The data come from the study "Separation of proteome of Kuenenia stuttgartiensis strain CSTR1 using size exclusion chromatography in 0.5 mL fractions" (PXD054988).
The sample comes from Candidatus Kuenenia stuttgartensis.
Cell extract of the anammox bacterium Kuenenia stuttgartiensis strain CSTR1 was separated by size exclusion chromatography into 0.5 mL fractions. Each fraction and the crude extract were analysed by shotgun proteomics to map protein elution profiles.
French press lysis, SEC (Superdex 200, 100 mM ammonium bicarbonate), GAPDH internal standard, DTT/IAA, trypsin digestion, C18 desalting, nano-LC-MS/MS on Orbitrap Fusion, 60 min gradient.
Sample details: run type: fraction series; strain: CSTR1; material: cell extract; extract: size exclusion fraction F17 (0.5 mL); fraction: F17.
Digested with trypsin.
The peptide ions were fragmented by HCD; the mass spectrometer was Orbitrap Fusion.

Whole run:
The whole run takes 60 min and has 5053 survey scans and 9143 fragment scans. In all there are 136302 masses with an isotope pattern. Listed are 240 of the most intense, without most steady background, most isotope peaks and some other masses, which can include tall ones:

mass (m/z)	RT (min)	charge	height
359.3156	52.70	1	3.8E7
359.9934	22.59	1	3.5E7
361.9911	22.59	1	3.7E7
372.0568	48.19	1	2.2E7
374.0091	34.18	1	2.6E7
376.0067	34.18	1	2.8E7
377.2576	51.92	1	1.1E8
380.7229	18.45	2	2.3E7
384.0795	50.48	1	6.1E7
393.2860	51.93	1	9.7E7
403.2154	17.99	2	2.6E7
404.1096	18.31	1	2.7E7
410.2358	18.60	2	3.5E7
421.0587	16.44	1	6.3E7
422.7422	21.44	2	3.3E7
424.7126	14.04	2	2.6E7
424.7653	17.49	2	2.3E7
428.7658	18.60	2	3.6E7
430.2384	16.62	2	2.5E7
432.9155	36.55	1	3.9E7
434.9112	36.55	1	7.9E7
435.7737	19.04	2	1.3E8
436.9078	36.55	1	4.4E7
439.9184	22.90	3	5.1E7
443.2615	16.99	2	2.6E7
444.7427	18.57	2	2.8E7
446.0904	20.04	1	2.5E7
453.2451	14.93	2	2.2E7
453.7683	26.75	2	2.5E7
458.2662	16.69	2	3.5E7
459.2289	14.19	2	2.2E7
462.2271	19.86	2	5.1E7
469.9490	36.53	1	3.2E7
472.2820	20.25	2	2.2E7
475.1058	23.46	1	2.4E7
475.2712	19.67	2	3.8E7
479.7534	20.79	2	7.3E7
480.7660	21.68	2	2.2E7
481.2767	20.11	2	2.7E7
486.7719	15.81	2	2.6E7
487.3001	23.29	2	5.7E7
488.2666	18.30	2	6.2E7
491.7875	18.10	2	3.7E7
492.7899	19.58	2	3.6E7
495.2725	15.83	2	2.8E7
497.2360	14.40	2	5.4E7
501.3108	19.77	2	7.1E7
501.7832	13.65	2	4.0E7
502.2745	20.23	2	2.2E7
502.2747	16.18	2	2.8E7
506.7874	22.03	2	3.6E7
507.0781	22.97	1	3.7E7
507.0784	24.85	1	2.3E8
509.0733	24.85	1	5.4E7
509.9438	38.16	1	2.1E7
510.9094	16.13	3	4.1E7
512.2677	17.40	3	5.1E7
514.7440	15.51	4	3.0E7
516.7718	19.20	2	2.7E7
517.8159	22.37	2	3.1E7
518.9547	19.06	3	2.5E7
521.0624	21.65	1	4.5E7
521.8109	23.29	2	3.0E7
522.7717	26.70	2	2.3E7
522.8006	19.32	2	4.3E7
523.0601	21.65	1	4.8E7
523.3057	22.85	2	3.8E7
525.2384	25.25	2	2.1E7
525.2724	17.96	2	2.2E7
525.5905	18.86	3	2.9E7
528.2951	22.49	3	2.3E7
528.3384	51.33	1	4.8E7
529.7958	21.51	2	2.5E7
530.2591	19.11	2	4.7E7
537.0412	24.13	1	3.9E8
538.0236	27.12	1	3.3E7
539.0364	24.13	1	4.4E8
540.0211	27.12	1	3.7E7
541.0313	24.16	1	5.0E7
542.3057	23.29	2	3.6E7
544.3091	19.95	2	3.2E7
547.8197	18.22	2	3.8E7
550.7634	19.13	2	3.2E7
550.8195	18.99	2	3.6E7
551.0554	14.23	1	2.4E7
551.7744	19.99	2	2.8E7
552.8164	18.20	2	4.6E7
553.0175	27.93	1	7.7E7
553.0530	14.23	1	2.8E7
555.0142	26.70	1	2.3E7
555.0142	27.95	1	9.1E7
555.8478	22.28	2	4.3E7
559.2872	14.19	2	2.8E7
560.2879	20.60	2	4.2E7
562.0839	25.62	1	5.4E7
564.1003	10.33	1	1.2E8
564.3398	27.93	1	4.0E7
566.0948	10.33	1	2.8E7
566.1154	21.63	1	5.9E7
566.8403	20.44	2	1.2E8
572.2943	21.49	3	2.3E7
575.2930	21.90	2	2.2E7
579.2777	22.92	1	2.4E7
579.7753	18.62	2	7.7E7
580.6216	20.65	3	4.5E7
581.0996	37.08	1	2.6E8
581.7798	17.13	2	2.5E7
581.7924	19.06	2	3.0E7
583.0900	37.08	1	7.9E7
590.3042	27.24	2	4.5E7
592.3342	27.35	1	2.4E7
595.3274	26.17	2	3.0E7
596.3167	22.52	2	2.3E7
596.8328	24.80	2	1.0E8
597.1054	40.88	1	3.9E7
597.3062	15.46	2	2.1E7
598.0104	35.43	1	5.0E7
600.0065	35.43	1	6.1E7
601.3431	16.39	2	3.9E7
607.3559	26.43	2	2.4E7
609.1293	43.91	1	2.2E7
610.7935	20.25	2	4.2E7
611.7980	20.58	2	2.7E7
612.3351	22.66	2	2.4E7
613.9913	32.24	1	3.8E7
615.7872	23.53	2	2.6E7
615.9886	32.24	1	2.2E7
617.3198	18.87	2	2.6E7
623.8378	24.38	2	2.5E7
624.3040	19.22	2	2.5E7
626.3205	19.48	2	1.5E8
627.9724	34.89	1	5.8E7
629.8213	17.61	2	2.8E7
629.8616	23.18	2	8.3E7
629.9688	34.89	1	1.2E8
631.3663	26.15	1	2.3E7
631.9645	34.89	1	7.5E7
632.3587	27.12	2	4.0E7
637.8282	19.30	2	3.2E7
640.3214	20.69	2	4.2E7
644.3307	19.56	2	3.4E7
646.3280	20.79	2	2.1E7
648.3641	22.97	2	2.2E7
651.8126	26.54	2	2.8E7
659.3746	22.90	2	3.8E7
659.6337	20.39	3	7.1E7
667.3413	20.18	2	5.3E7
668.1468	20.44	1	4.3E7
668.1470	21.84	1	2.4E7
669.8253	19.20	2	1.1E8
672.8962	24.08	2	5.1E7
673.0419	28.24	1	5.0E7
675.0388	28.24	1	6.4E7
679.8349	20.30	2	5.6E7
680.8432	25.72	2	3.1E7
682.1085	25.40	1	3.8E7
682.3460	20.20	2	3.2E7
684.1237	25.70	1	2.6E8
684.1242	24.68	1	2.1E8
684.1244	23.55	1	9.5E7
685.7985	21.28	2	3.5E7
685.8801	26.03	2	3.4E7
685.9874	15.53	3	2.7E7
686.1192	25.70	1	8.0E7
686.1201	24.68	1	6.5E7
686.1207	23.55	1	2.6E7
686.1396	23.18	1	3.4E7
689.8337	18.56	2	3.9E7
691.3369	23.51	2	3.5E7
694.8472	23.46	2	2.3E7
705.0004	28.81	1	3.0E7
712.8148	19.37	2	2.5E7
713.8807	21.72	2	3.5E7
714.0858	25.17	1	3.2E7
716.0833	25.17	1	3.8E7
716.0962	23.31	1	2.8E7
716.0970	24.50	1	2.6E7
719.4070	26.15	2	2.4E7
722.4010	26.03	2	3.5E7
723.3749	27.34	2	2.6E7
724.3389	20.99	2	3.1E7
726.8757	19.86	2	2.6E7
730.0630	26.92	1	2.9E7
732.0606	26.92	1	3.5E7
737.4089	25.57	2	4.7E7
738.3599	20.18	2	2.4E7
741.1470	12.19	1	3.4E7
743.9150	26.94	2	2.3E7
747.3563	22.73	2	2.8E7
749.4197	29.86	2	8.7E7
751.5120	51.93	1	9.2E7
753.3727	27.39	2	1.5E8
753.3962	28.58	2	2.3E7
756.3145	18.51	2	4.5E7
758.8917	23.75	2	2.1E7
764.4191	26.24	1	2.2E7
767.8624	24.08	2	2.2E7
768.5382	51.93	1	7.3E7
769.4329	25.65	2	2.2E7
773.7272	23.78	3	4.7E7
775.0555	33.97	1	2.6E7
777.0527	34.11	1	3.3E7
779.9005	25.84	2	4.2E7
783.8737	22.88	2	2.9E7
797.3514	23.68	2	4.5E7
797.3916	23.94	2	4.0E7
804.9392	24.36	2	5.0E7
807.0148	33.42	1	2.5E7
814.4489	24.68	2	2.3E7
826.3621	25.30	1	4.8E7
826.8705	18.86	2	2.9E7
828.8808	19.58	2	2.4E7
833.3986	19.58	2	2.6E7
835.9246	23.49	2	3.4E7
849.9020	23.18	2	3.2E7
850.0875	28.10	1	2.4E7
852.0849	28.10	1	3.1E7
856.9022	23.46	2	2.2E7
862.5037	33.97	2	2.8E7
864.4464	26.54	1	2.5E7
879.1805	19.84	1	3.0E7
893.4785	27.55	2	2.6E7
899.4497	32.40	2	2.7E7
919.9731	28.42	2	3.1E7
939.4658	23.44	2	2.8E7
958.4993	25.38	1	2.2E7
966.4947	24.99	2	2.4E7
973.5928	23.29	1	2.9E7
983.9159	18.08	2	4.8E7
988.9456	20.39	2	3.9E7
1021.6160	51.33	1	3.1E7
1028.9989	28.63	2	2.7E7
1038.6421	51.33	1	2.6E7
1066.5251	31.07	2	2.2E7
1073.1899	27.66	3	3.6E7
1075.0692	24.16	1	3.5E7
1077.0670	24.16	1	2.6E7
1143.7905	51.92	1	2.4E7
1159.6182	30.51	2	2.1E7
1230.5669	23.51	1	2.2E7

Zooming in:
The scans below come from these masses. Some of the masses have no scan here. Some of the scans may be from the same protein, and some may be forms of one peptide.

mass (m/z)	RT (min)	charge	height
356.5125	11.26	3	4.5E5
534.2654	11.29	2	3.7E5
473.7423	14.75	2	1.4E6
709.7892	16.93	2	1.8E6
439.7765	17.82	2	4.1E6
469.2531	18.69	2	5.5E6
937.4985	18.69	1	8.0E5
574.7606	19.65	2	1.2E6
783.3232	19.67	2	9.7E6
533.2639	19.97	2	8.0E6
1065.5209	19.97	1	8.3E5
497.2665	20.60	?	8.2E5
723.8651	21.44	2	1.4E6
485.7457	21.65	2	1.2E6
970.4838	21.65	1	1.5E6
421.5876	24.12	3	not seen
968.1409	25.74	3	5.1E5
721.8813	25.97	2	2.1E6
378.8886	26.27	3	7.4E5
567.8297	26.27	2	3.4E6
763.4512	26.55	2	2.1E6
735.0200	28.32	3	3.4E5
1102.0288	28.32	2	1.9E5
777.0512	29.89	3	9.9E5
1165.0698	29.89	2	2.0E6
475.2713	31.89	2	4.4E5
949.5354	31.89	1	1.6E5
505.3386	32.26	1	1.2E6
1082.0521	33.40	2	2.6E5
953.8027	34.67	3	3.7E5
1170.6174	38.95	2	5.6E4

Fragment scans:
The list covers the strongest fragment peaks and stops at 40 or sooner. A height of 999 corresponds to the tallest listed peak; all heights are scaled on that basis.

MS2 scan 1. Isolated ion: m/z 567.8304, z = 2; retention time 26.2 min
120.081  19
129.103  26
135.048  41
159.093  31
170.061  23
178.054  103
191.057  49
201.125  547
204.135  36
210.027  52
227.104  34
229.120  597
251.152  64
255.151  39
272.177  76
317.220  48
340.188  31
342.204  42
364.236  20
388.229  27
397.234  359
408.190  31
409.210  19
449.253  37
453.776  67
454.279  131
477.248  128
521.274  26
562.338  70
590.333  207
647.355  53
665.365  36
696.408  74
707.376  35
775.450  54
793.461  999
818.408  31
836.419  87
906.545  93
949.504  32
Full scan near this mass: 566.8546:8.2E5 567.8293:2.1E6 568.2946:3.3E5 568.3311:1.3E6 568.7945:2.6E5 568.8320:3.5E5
Best hit: DLLPEIHLGK
Probability correct: 99%
Peak assignments:
129.103  y1-H2O
201.125  a2
204.135  y2
227.104  int(PE)
229.120  b2
251.152  int(IH)
317.220  y3
340.188  int(LPE)
342.204  b3
364.236  int(IHL)
388.229  y7-H2O++
397.234  y7++
453.776  y8++
454.279  y4
477.248  int(PEIH)
590.333  int(PEIHL)
647.355  int(PEIHLG)
696.408  y6
775.450  y7-H2O
793.461  y7
906.545  y8

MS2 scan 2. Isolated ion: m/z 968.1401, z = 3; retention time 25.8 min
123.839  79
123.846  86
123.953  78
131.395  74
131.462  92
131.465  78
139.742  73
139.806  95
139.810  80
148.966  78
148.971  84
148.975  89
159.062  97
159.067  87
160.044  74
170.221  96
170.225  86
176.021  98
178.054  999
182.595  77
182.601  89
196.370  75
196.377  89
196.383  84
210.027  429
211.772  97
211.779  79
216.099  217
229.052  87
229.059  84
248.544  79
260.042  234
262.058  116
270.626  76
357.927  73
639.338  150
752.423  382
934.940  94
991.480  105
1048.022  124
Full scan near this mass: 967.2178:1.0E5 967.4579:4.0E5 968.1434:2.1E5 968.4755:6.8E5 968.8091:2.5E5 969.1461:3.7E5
Best hit: SQYNTTILIIDDNEEHANATAEAIQK
Probability correct: 60%
Peak assignments:
216.099  b2
934.940  y17++
991.480  y18++
1048.022  y19++

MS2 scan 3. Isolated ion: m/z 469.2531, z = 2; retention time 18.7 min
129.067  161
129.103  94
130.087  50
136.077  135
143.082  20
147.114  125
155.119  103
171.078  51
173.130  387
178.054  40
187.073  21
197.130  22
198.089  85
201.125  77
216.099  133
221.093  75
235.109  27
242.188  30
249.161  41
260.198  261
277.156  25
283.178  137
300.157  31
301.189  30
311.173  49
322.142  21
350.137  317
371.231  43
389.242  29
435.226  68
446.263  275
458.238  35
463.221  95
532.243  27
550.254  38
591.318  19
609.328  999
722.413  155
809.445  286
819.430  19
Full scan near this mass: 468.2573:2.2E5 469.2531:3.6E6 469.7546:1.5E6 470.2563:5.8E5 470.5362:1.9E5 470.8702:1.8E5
Best hit: GASIYGEIK
Probability correct: 99%
Peak assignments:
129.067  b2
129.103  y1-H2O
130.087  y1-NH3
136.077  imm. Y
147.114  y1
173.130  int(SI-CO)
187.073  int(GE)
198.089  b3-H2O
201.125  int(SI)
216.099  b3
221.093  int(YG)
242.188  y2-H2O
249.161  int(IY-CO)
260.198  y2
277.156  int(IY)
300.157  int(GEI)
311.173  b4-H2O
350.137  int(YGE)
371.231  y3-H2O
389.242  y3
435.226  int(ASIY)
446.263  y4
463.221  int(IYGE)
591.318  y5-H2O
609.328  y5
722.413  y6
809.445  y7

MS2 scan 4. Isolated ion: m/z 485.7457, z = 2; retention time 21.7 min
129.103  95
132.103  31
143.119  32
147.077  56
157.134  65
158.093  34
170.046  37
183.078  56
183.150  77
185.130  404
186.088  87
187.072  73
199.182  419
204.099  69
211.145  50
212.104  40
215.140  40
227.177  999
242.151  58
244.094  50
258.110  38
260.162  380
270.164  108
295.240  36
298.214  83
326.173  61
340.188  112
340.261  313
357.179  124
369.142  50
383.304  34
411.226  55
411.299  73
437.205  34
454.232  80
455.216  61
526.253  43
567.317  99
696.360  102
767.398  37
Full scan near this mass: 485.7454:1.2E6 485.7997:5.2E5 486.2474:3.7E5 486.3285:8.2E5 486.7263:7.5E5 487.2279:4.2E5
Best hit: IQDPIEANA
Probability correct: 99%
Peak assignments:
186.088  y2-H2O
187.072  y2-NH3
204.099  y2
242.151  b2
258.110  y3-NH3
357.179  b3
437.205  b4-NH3
454.232  b4
567.317  b5
696.360  b6
767.398  b7

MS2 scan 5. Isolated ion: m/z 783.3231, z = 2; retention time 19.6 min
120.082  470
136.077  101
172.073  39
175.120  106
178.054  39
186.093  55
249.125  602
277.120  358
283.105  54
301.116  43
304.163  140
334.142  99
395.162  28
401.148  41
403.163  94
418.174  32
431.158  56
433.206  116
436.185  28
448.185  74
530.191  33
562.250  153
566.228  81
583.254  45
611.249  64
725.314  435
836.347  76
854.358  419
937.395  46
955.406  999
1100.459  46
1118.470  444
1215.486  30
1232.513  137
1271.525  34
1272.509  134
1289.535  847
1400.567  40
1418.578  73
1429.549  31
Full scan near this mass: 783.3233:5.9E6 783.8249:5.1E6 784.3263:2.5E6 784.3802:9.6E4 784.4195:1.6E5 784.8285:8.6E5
Best hit: FEGNYTEYEEER
Probability correct: 99%
Peak assignments:
120.082  imm. F
136.077  imm. Y
172.073  int(GN)
175.120  y1
249.125  a2
277.120  b2
283.105  int(EGN-H2O)
301.116  int(EGN)
304.163  y2
334.142  b3
431.158  b4-NH3
433.206  y3
436.185  int(GNYT)
448.185  b4
562.250  y4
583.254  a5
611.249  b5
725.314  y5
836.347  y6-H2O
854.358  y6
937.395  y7-H2O
955.406  y7
1100.459  y8-H2O
1118.470  y8
1215.486  y9-NH3
1232.513  y9
1271.525  y10-H2O
1272.509  y10-NH3
1289.535  y10
1400.567  y11-H2O
1418.578  y11

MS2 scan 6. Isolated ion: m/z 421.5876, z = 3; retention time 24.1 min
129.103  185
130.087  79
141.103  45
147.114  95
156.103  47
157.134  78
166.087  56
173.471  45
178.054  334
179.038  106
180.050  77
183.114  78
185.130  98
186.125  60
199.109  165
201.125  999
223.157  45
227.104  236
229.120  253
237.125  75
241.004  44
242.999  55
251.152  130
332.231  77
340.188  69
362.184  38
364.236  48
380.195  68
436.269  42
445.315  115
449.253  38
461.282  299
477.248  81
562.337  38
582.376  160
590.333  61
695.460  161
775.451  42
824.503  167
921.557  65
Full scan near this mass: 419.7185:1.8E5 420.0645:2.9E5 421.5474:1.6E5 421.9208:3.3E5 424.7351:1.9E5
Relative to scan 1, the neutral mass is about 128.09 Da heavier. Recurring here: scan 1's b2. Shifted by that mass: that scan's y2 to 332.231 (y3 here), y3 to 445.315 (y4 here), y4 to 582.376 (y5 here), y6 to 824.503 (y7 here), y7 to 921.557 (y8 here).
Best hit: DLLPEIHLGKK
Probability correct: 99%
Peak assignments:
129.103  y1-H2O
130.087  y1-NH3
147.114  y1
186.125  int(GK)
199.109  int(PE-CO)
201.125  a2
223.157  int(IH-CO)
227.104  int(PE)
229.120  b2
251.152  int(IH)
332.231  y3
340.188  int(LPE)
362.184  int(EIH-H2O)
364.236  int(IHL)
380.195  int(EIH)
436.269  int(HLGK)
445.315  y4
461.282  y8++
477.248  int(PEIH)
582.376  y5
590.333  int(PEIHL)
695.460  y6
824.503  y7
921.557  y8

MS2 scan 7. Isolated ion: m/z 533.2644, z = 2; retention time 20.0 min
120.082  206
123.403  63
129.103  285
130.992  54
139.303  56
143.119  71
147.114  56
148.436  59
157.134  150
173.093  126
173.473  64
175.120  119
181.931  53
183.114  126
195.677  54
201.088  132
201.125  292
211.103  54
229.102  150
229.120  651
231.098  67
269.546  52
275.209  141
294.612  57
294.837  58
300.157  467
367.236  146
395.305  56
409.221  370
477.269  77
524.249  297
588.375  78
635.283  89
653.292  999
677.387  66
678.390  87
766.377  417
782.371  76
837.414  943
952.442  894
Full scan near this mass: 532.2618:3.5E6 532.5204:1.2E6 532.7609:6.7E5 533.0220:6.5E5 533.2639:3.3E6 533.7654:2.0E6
Best hit: IDAIEDAYR
Probability correct: 99%
Peak assignments:
175.120  y1
201.125  a2
229.120  b2
300.157  b3
409.221  y3
524.249  y4
635.283  y5-H2O
653.292  y5
766.377  y6
837.414  y7
952.442  y8

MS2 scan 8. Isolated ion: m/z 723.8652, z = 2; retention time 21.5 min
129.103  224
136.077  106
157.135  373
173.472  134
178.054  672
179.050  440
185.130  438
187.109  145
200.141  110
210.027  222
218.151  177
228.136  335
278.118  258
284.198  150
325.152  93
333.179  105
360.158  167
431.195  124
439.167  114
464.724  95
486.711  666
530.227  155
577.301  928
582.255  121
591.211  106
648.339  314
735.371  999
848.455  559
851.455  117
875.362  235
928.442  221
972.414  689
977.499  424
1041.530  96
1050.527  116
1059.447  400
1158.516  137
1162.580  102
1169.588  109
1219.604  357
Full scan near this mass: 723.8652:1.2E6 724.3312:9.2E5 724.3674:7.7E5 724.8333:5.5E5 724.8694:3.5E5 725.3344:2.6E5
Best hit: INGGQEISAPFDAK
Probability correct: 99%
Peak assignments:
129.103  y1-H2O
200.141  a2
218.151  y2
228.136  b2
325.152  b4-NH3
333.179  y3
360.158  int(PFD)
431.195  int(APFD)
577.301  y5
582.255  b6-NH3
648.339  y6
735.371  y7
848.455  y8
977.499  y9
1162.580  y11
1219.604  y12

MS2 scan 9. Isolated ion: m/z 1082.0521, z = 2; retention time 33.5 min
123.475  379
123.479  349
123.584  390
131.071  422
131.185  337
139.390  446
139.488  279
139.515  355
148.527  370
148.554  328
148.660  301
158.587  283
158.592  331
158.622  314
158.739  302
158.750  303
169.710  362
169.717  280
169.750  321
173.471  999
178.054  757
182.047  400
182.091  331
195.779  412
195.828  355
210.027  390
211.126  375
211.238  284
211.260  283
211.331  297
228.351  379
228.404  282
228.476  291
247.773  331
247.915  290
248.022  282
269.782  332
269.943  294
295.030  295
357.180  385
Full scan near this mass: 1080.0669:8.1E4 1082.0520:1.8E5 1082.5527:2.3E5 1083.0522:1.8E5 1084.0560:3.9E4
Best hit: IQDPIEANAIQFLYGEDVK
Probability correct: 60%
Peak assignments:
357.180  b3

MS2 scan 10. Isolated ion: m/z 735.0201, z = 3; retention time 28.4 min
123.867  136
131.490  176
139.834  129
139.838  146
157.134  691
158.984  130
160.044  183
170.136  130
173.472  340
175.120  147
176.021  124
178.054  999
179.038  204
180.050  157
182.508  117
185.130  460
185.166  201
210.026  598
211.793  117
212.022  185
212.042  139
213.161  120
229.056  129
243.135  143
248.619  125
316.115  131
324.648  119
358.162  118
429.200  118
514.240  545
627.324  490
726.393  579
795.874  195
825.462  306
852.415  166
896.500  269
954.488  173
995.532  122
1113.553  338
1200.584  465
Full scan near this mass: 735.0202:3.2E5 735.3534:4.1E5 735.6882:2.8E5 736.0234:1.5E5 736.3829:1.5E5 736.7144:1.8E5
Best hit: ALEDALENFSGC[+57.0215]AVVISHDR
Probability correct: 99%
Peak assignments:
157.134  a2
175.120  y1
185.130  b2
185.166  int(VI-CO)
213.161  int(VI)
243.135  int(LE)
248.619  y4-H2O++
316.115  int(EDA)
358.162  int(LED)
429.200  b4
514.240  y4
627.324  y5
726.393  y6
795.874  y14++
825.462  y7
852.415  y15++
896.500  y8
1113.553  y10
1200.584  y11

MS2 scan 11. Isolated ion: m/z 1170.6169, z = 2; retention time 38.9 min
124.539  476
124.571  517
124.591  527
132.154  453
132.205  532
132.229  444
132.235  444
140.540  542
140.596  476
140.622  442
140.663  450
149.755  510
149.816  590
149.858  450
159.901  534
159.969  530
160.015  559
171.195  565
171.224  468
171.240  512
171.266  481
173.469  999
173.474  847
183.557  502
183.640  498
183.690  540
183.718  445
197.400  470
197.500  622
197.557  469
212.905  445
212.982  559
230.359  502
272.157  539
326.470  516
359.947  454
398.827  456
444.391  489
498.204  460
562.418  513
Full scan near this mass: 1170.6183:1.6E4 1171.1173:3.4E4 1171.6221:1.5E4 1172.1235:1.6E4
Best hit: no reliable match

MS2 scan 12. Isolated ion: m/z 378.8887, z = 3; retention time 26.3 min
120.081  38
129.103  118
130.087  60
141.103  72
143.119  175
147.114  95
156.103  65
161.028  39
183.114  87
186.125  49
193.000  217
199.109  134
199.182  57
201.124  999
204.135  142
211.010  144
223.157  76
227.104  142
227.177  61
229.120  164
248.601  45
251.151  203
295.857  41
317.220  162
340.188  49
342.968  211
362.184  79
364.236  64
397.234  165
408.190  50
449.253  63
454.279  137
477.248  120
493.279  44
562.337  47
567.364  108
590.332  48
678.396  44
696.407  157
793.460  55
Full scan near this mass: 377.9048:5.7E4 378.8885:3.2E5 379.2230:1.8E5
The same neutral mass as scan 1, at another charge and at about the same time. Shared peaks include that scan's b2, y2, y3, y4, y6, y7 and y7++.
Best hit: DLLPEIHLGK
Probability correct: 99%
Peak assignments:
129.103  y1-H2O
130.087  y1-NH3
147.114  y1
186.125  y2-H2O
199.109  int(PE-CO)
199.182  int(LL-CO)
201.124  a2
204.135  y2
223.157  int(IH-CO)
227.104  int(PE)
227.177  int(LL)
229.120  b2
251.151  int(IH)
317.220  y3
340.188  int(LPE)
364.236  int(IHL)
397.234  y7++
454.279  y4
477.248  int(PEIH)
493.279  int(EIHL)
567.364  y5
590.332  int(PEIHL)
678.396  y6-H2O
696.407  y6
793.460  y7

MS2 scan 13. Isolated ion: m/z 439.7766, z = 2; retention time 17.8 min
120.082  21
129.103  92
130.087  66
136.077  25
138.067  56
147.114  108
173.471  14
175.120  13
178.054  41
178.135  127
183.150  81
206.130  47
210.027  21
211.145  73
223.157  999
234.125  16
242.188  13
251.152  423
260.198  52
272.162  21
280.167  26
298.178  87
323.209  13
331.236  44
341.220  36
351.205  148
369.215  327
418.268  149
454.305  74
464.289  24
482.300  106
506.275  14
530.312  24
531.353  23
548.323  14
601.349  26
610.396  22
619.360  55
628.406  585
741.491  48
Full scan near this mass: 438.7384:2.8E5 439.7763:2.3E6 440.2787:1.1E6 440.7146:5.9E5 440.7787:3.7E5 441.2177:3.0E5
Best hit: HIPISAIK
Probability correct: 99%
Peak assignments:
129.103  y1-H2O
130.087  y1-NH3
147.114  y1
183.150  int(IP-CO)
211.145  int(IP)
223.157  a2
242.188  y2-H2O
251.152  b2
260.198  y2
272.162  int(ISA)
280.167  int(PIS-H2O)
298.178  int(PIS)
331.236  y3
369.215  int(PISA)
418.268  y4
482.300  int(PISAI)
530.312  b5-H2O
531.353  y5
548.323  b5
601.349  b6-H2O
610.396  y6-H2O
619.360  b6
628.406  y6
741.491  y7

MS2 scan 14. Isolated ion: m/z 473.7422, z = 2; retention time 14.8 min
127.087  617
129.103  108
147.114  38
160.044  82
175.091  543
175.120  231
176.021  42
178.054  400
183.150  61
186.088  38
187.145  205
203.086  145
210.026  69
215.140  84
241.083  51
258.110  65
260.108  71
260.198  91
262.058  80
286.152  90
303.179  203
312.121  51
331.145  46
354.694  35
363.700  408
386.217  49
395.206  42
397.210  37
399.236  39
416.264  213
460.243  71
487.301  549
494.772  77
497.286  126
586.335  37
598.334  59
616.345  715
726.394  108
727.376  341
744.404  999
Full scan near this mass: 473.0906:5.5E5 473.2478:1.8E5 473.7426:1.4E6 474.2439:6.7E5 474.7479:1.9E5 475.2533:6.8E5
Best hit: AMQEALQR
Probability correct: 99%
Peak assignments:
175.091  a2
175.120  y1
203.086  b2
258.110  int(QE)
260.108  int(MQ)
286.152  y2-NH3
303.179  y2
331.145  b3
363.700  y6-H2O++
399.236  y3-NH3
416.264  y3
487.301  y4
598.334  y5-H2O
616.345  y5
726.394  y6-H2O
727.376  y6-NH3
744.404  y6

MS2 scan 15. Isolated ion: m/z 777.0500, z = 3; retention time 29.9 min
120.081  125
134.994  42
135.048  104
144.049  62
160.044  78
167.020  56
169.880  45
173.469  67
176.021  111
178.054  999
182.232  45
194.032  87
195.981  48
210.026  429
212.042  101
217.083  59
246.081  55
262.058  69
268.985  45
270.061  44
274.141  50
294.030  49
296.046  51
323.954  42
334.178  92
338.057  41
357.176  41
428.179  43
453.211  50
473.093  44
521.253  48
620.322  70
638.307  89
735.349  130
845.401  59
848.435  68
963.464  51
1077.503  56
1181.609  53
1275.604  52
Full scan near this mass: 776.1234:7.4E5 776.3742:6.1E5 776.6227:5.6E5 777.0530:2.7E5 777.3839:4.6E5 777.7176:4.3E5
Best hit: EGANVLLLDEPTNDLDVNTMR
Probability correct: 90%
Peak assignments:
453.211  b5-H2O
521.253  y4
620.322  y5
638.307  y11++
735.349  y6
848.435  y7
963.464  y8
1077.503  y9
1275.604  y11

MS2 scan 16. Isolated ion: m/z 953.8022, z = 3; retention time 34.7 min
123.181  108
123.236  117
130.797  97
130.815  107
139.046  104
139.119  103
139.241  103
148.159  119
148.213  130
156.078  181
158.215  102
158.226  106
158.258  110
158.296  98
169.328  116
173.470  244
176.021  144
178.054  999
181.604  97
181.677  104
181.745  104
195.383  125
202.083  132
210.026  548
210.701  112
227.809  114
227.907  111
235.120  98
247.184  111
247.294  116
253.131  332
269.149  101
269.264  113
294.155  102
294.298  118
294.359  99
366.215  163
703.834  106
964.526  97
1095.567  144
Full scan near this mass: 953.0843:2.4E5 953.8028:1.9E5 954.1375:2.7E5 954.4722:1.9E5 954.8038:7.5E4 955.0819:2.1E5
Best hit: SNVGESYGTAGAAQLVSTAMSINNGIIPH
Probability correct: 60%
Peak assignments:
156.078  y1
202.083  b2
235.120  y2-H2O
253.131  y2
366.215  y3
964.526  y9
1095.567  y10

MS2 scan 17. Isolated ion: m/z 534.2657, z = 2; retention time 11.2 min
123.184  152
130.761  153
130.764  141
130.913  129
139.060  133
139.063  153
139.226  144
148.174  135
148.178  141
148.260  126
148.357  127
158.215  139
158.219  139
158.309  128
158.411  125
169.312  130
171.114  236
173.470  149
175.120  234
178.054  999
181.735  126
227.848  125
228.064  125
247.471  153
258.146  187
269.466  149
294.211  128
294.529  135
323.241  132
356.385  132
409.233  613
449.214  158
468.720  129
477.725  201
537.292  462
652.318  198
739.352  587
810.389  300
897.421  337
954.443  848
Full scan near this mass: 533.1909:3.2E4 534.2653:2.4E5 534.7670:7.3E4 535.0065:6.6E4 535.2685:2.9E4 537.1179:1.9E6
Best hit: IGSASDQPHR
Probability correct: 99%
Peak assignments:
171.114  b2
175.120  y1
258.146  b3
409.233  y3
449.214  y8++
468.720  y9-H2O++
477.725  y9++
537.292  y4
652.318  y5
739.352  y6
810.389  y7
897.421  y8
954.443  y9

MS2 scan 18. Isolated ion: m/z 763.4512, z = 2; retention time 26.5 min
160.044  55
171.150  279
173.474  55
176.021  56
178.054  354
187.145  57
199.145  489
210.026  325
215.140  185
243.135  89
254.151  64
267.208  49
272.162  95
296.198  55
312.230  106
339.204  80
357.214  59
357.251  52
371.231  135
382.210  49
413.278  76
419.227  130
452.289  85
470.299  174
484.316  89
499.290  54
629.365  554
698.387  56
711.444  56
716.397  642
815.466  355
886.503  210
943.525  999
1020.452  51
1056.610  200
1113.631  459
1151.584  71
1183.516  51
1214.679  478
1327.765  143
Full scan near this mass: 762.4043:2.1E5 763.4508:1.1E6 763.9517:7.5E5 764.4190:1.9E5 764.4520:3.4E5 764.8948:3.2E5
Best hit: VVITGLGAVSPLGNTK
Probability correct: 99%
Peak assignments:
171.150  a2
187.145  int(IT-CO)
199.145  b2
215.140  int(IT)
254.151  int(ITG-H2O)
272.162  int(ITG)
312.230  b3
371.231  int(VITG)
382.210  int(PLGN)
413.278  b4
419.227  y4
452.289  b5-H2O
470.299  b5
629.365  y6
698.387  y7-H2O
711.444  b8
716.397  y7
815.466  y8
886.503  y9
943.525  y10
1056.610  y11
1113.631  y12
1214.679  y13
1327.765  y14

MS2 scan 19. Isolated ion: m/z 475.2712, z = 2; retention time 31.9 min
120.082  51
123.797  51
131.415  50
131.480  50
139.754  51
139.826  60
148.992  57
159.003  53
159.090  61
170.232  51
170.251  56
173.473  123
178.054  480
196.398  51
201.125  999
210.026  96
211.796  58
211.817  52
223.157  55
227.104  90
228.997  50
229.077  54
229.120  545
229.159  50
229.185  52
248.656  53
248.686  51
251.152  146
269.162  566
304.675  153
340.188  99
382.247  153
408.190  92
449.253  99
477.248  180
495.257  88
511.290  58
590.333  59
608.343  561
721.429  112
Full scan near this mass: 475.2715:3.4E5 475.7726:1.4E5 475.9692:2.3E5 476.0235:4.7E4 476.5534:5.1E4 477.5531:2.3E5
Against scan 12, this peptide measures about 185.12 Da lighter. Recurring here: that scan's b2. Shifted by that mass, divided by the ion's charge: scan 12's y4 to 269.162 (y2 here), y5 to 382.247 (y3 here), y6 to 511.290 (y4 here), y7 to 608.343 (y5 here), y7++ to 304.675 (y5++ here).
Best hit: DLLPEIHL
Probability correct: 99%
Peak assignments:
201.125  a2
227.104  int(PE)
229.120  b2
251.152  y2-H2O
269.162  y2
304.675  y5++
340.188  int(LPE)
382.247  y3
477.248  int(PEIH)
511.290  y4
590.333  y5-H2O
608.343  y5
721.429  y6

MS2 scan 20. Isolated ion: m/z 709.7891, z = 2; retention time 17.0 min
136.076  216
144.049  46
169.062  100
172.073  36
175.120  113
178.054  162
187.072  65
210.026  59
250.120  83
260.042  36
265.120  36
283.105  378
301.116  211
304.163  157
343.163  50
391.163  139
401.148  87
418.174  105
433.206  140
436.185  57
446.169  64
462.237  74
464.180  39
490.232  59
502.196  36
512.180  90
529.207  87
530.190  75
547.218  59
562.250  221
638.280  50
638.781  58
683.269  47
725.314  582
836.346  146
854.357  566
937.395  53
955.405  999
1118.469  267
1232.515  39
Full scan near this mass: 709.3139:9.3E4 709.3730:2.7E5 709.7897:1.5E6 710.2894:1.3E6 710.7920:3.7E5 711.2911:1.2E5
Against scan 5, the neutral mass is about 147.07 Da lighter. Recurring here: that scan's y2, y3, y4, y5, y6, y7, y8 and y9. Shifted by that mass: that scan's b3 to 187.072 (b2 here), b4 to 301.116 (b3 here), b5 to 464.180 (b4 here).
Best hit: EGNYTEYEEER
Probability correct: 99%
Peak assignments:
136.076  imm. Y
169.062  b2-H2O
172.073  int(GN)
175.120  y1
187.072  b2
265.120  int(YT)
283.105  b3-H2O
301.116  b3
304.163  y2
433.206  y3
436.185  a4
446.169  b4-H2O
464.180  b4
547.218  b5-H2O
562.250  y4
725.314  y5
836.346  y6-H2O
854.357  y6
937.395  y7-H2O
955.405  y7
1118.469  y8
1232.515  y9

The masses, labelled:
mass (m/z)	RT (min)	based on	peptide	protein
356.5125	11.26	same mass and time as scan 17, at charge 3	IGSASDQPHR	oleB
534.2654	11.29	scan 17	IGSASDQPHR	oleB
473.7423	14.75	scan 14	AMQEALQR	fabB
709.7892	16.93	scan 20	EGNYTEYEEER	oleB
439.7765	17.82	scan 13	HIPISAIK	fabB
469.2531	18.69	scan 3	GASIYGEIK	fabB
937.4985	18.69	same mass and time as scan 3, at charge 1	GASIYGEIK	fabB
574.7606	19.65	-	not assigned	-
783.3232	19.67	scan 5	FEGNYTEYEEER	oleB
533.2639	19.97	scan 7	IDAIEDAYR	fabB
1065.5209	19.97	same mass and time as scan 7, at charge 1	IDAIEDAYR	fabB
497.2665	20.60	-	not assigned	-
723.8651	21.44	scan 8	INGGQEISAPFDAK	fabB
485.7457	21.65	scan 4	IQDPIEANA	fabB
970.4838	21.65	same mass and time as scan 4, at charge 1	IQDPIEANA	fabB
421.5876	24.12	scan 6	DLLPEIHLGKK	fabB
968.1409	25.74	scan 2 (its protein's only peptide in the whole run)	SQYNTTILIIDDNEEHANATAEAIQK (uncertain)	zraR, if the peptide is right (rests on one peptide)
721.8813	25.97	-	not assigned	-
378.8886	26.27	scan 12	DLLPEIHLGK	fabB
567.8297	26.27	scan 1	DLLPEIHLGK	fabB
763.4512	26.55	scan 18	VVITGLGAVSPLGNTK	fabB
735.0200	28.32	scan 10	ALEDALENFSGC[+57.0215]AVVISHDR	oleB
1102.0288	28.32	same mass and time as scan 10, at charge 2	ALEDALENFSGC[+57.0215]AVVISHDR	oleB
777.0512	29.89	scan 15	EGANVLLLDEPTNDLDVNTMR	oleB
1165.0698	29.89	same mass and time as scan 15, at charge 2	EGANVLLLDEPTNDLDVNTMR	oleB
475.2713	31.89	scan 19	DLLPEIHL	fabB
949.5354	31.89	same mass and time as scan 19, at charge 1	DLLPEIHL	fabB
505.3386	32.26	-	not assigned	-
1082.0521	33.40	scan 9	IQDPIEANAIQFLYGEDVK (uncertain)	fabB, if the peptide is right
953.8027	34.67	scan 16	SNVGESYGTAGAAQLVSTAMSINNGIIPH (uncertain)	fabB, if the peptide is right
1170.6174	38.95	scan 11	not assigned	-

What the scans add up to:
- Scans 1, 3, 4, 6, 7, 8, 12, 13, 14, 18 and 19: 10 peptides of 3-oxoacyl-(Acyl-carrier-protein) synthase, KASII (fabB, Q1Q0M9, Kuenenia stuttgartiensis). These scans cover residues 5-20, 55-65, 167-175, 210-223, 248-256, 280-287, 307-315 and 326-333 of its 411 residues. Scans 9 and 16 may belong here too.
- Scans 5, 10, 15, 17 and 20: 5 peptides of Energy-dependent translational throttle protein EttA (oleB, Q1Q5R4, Kuenenia stuttgartiensis). These scans cover residues 466-506, 528-539 and 543-552 of its 561 residues.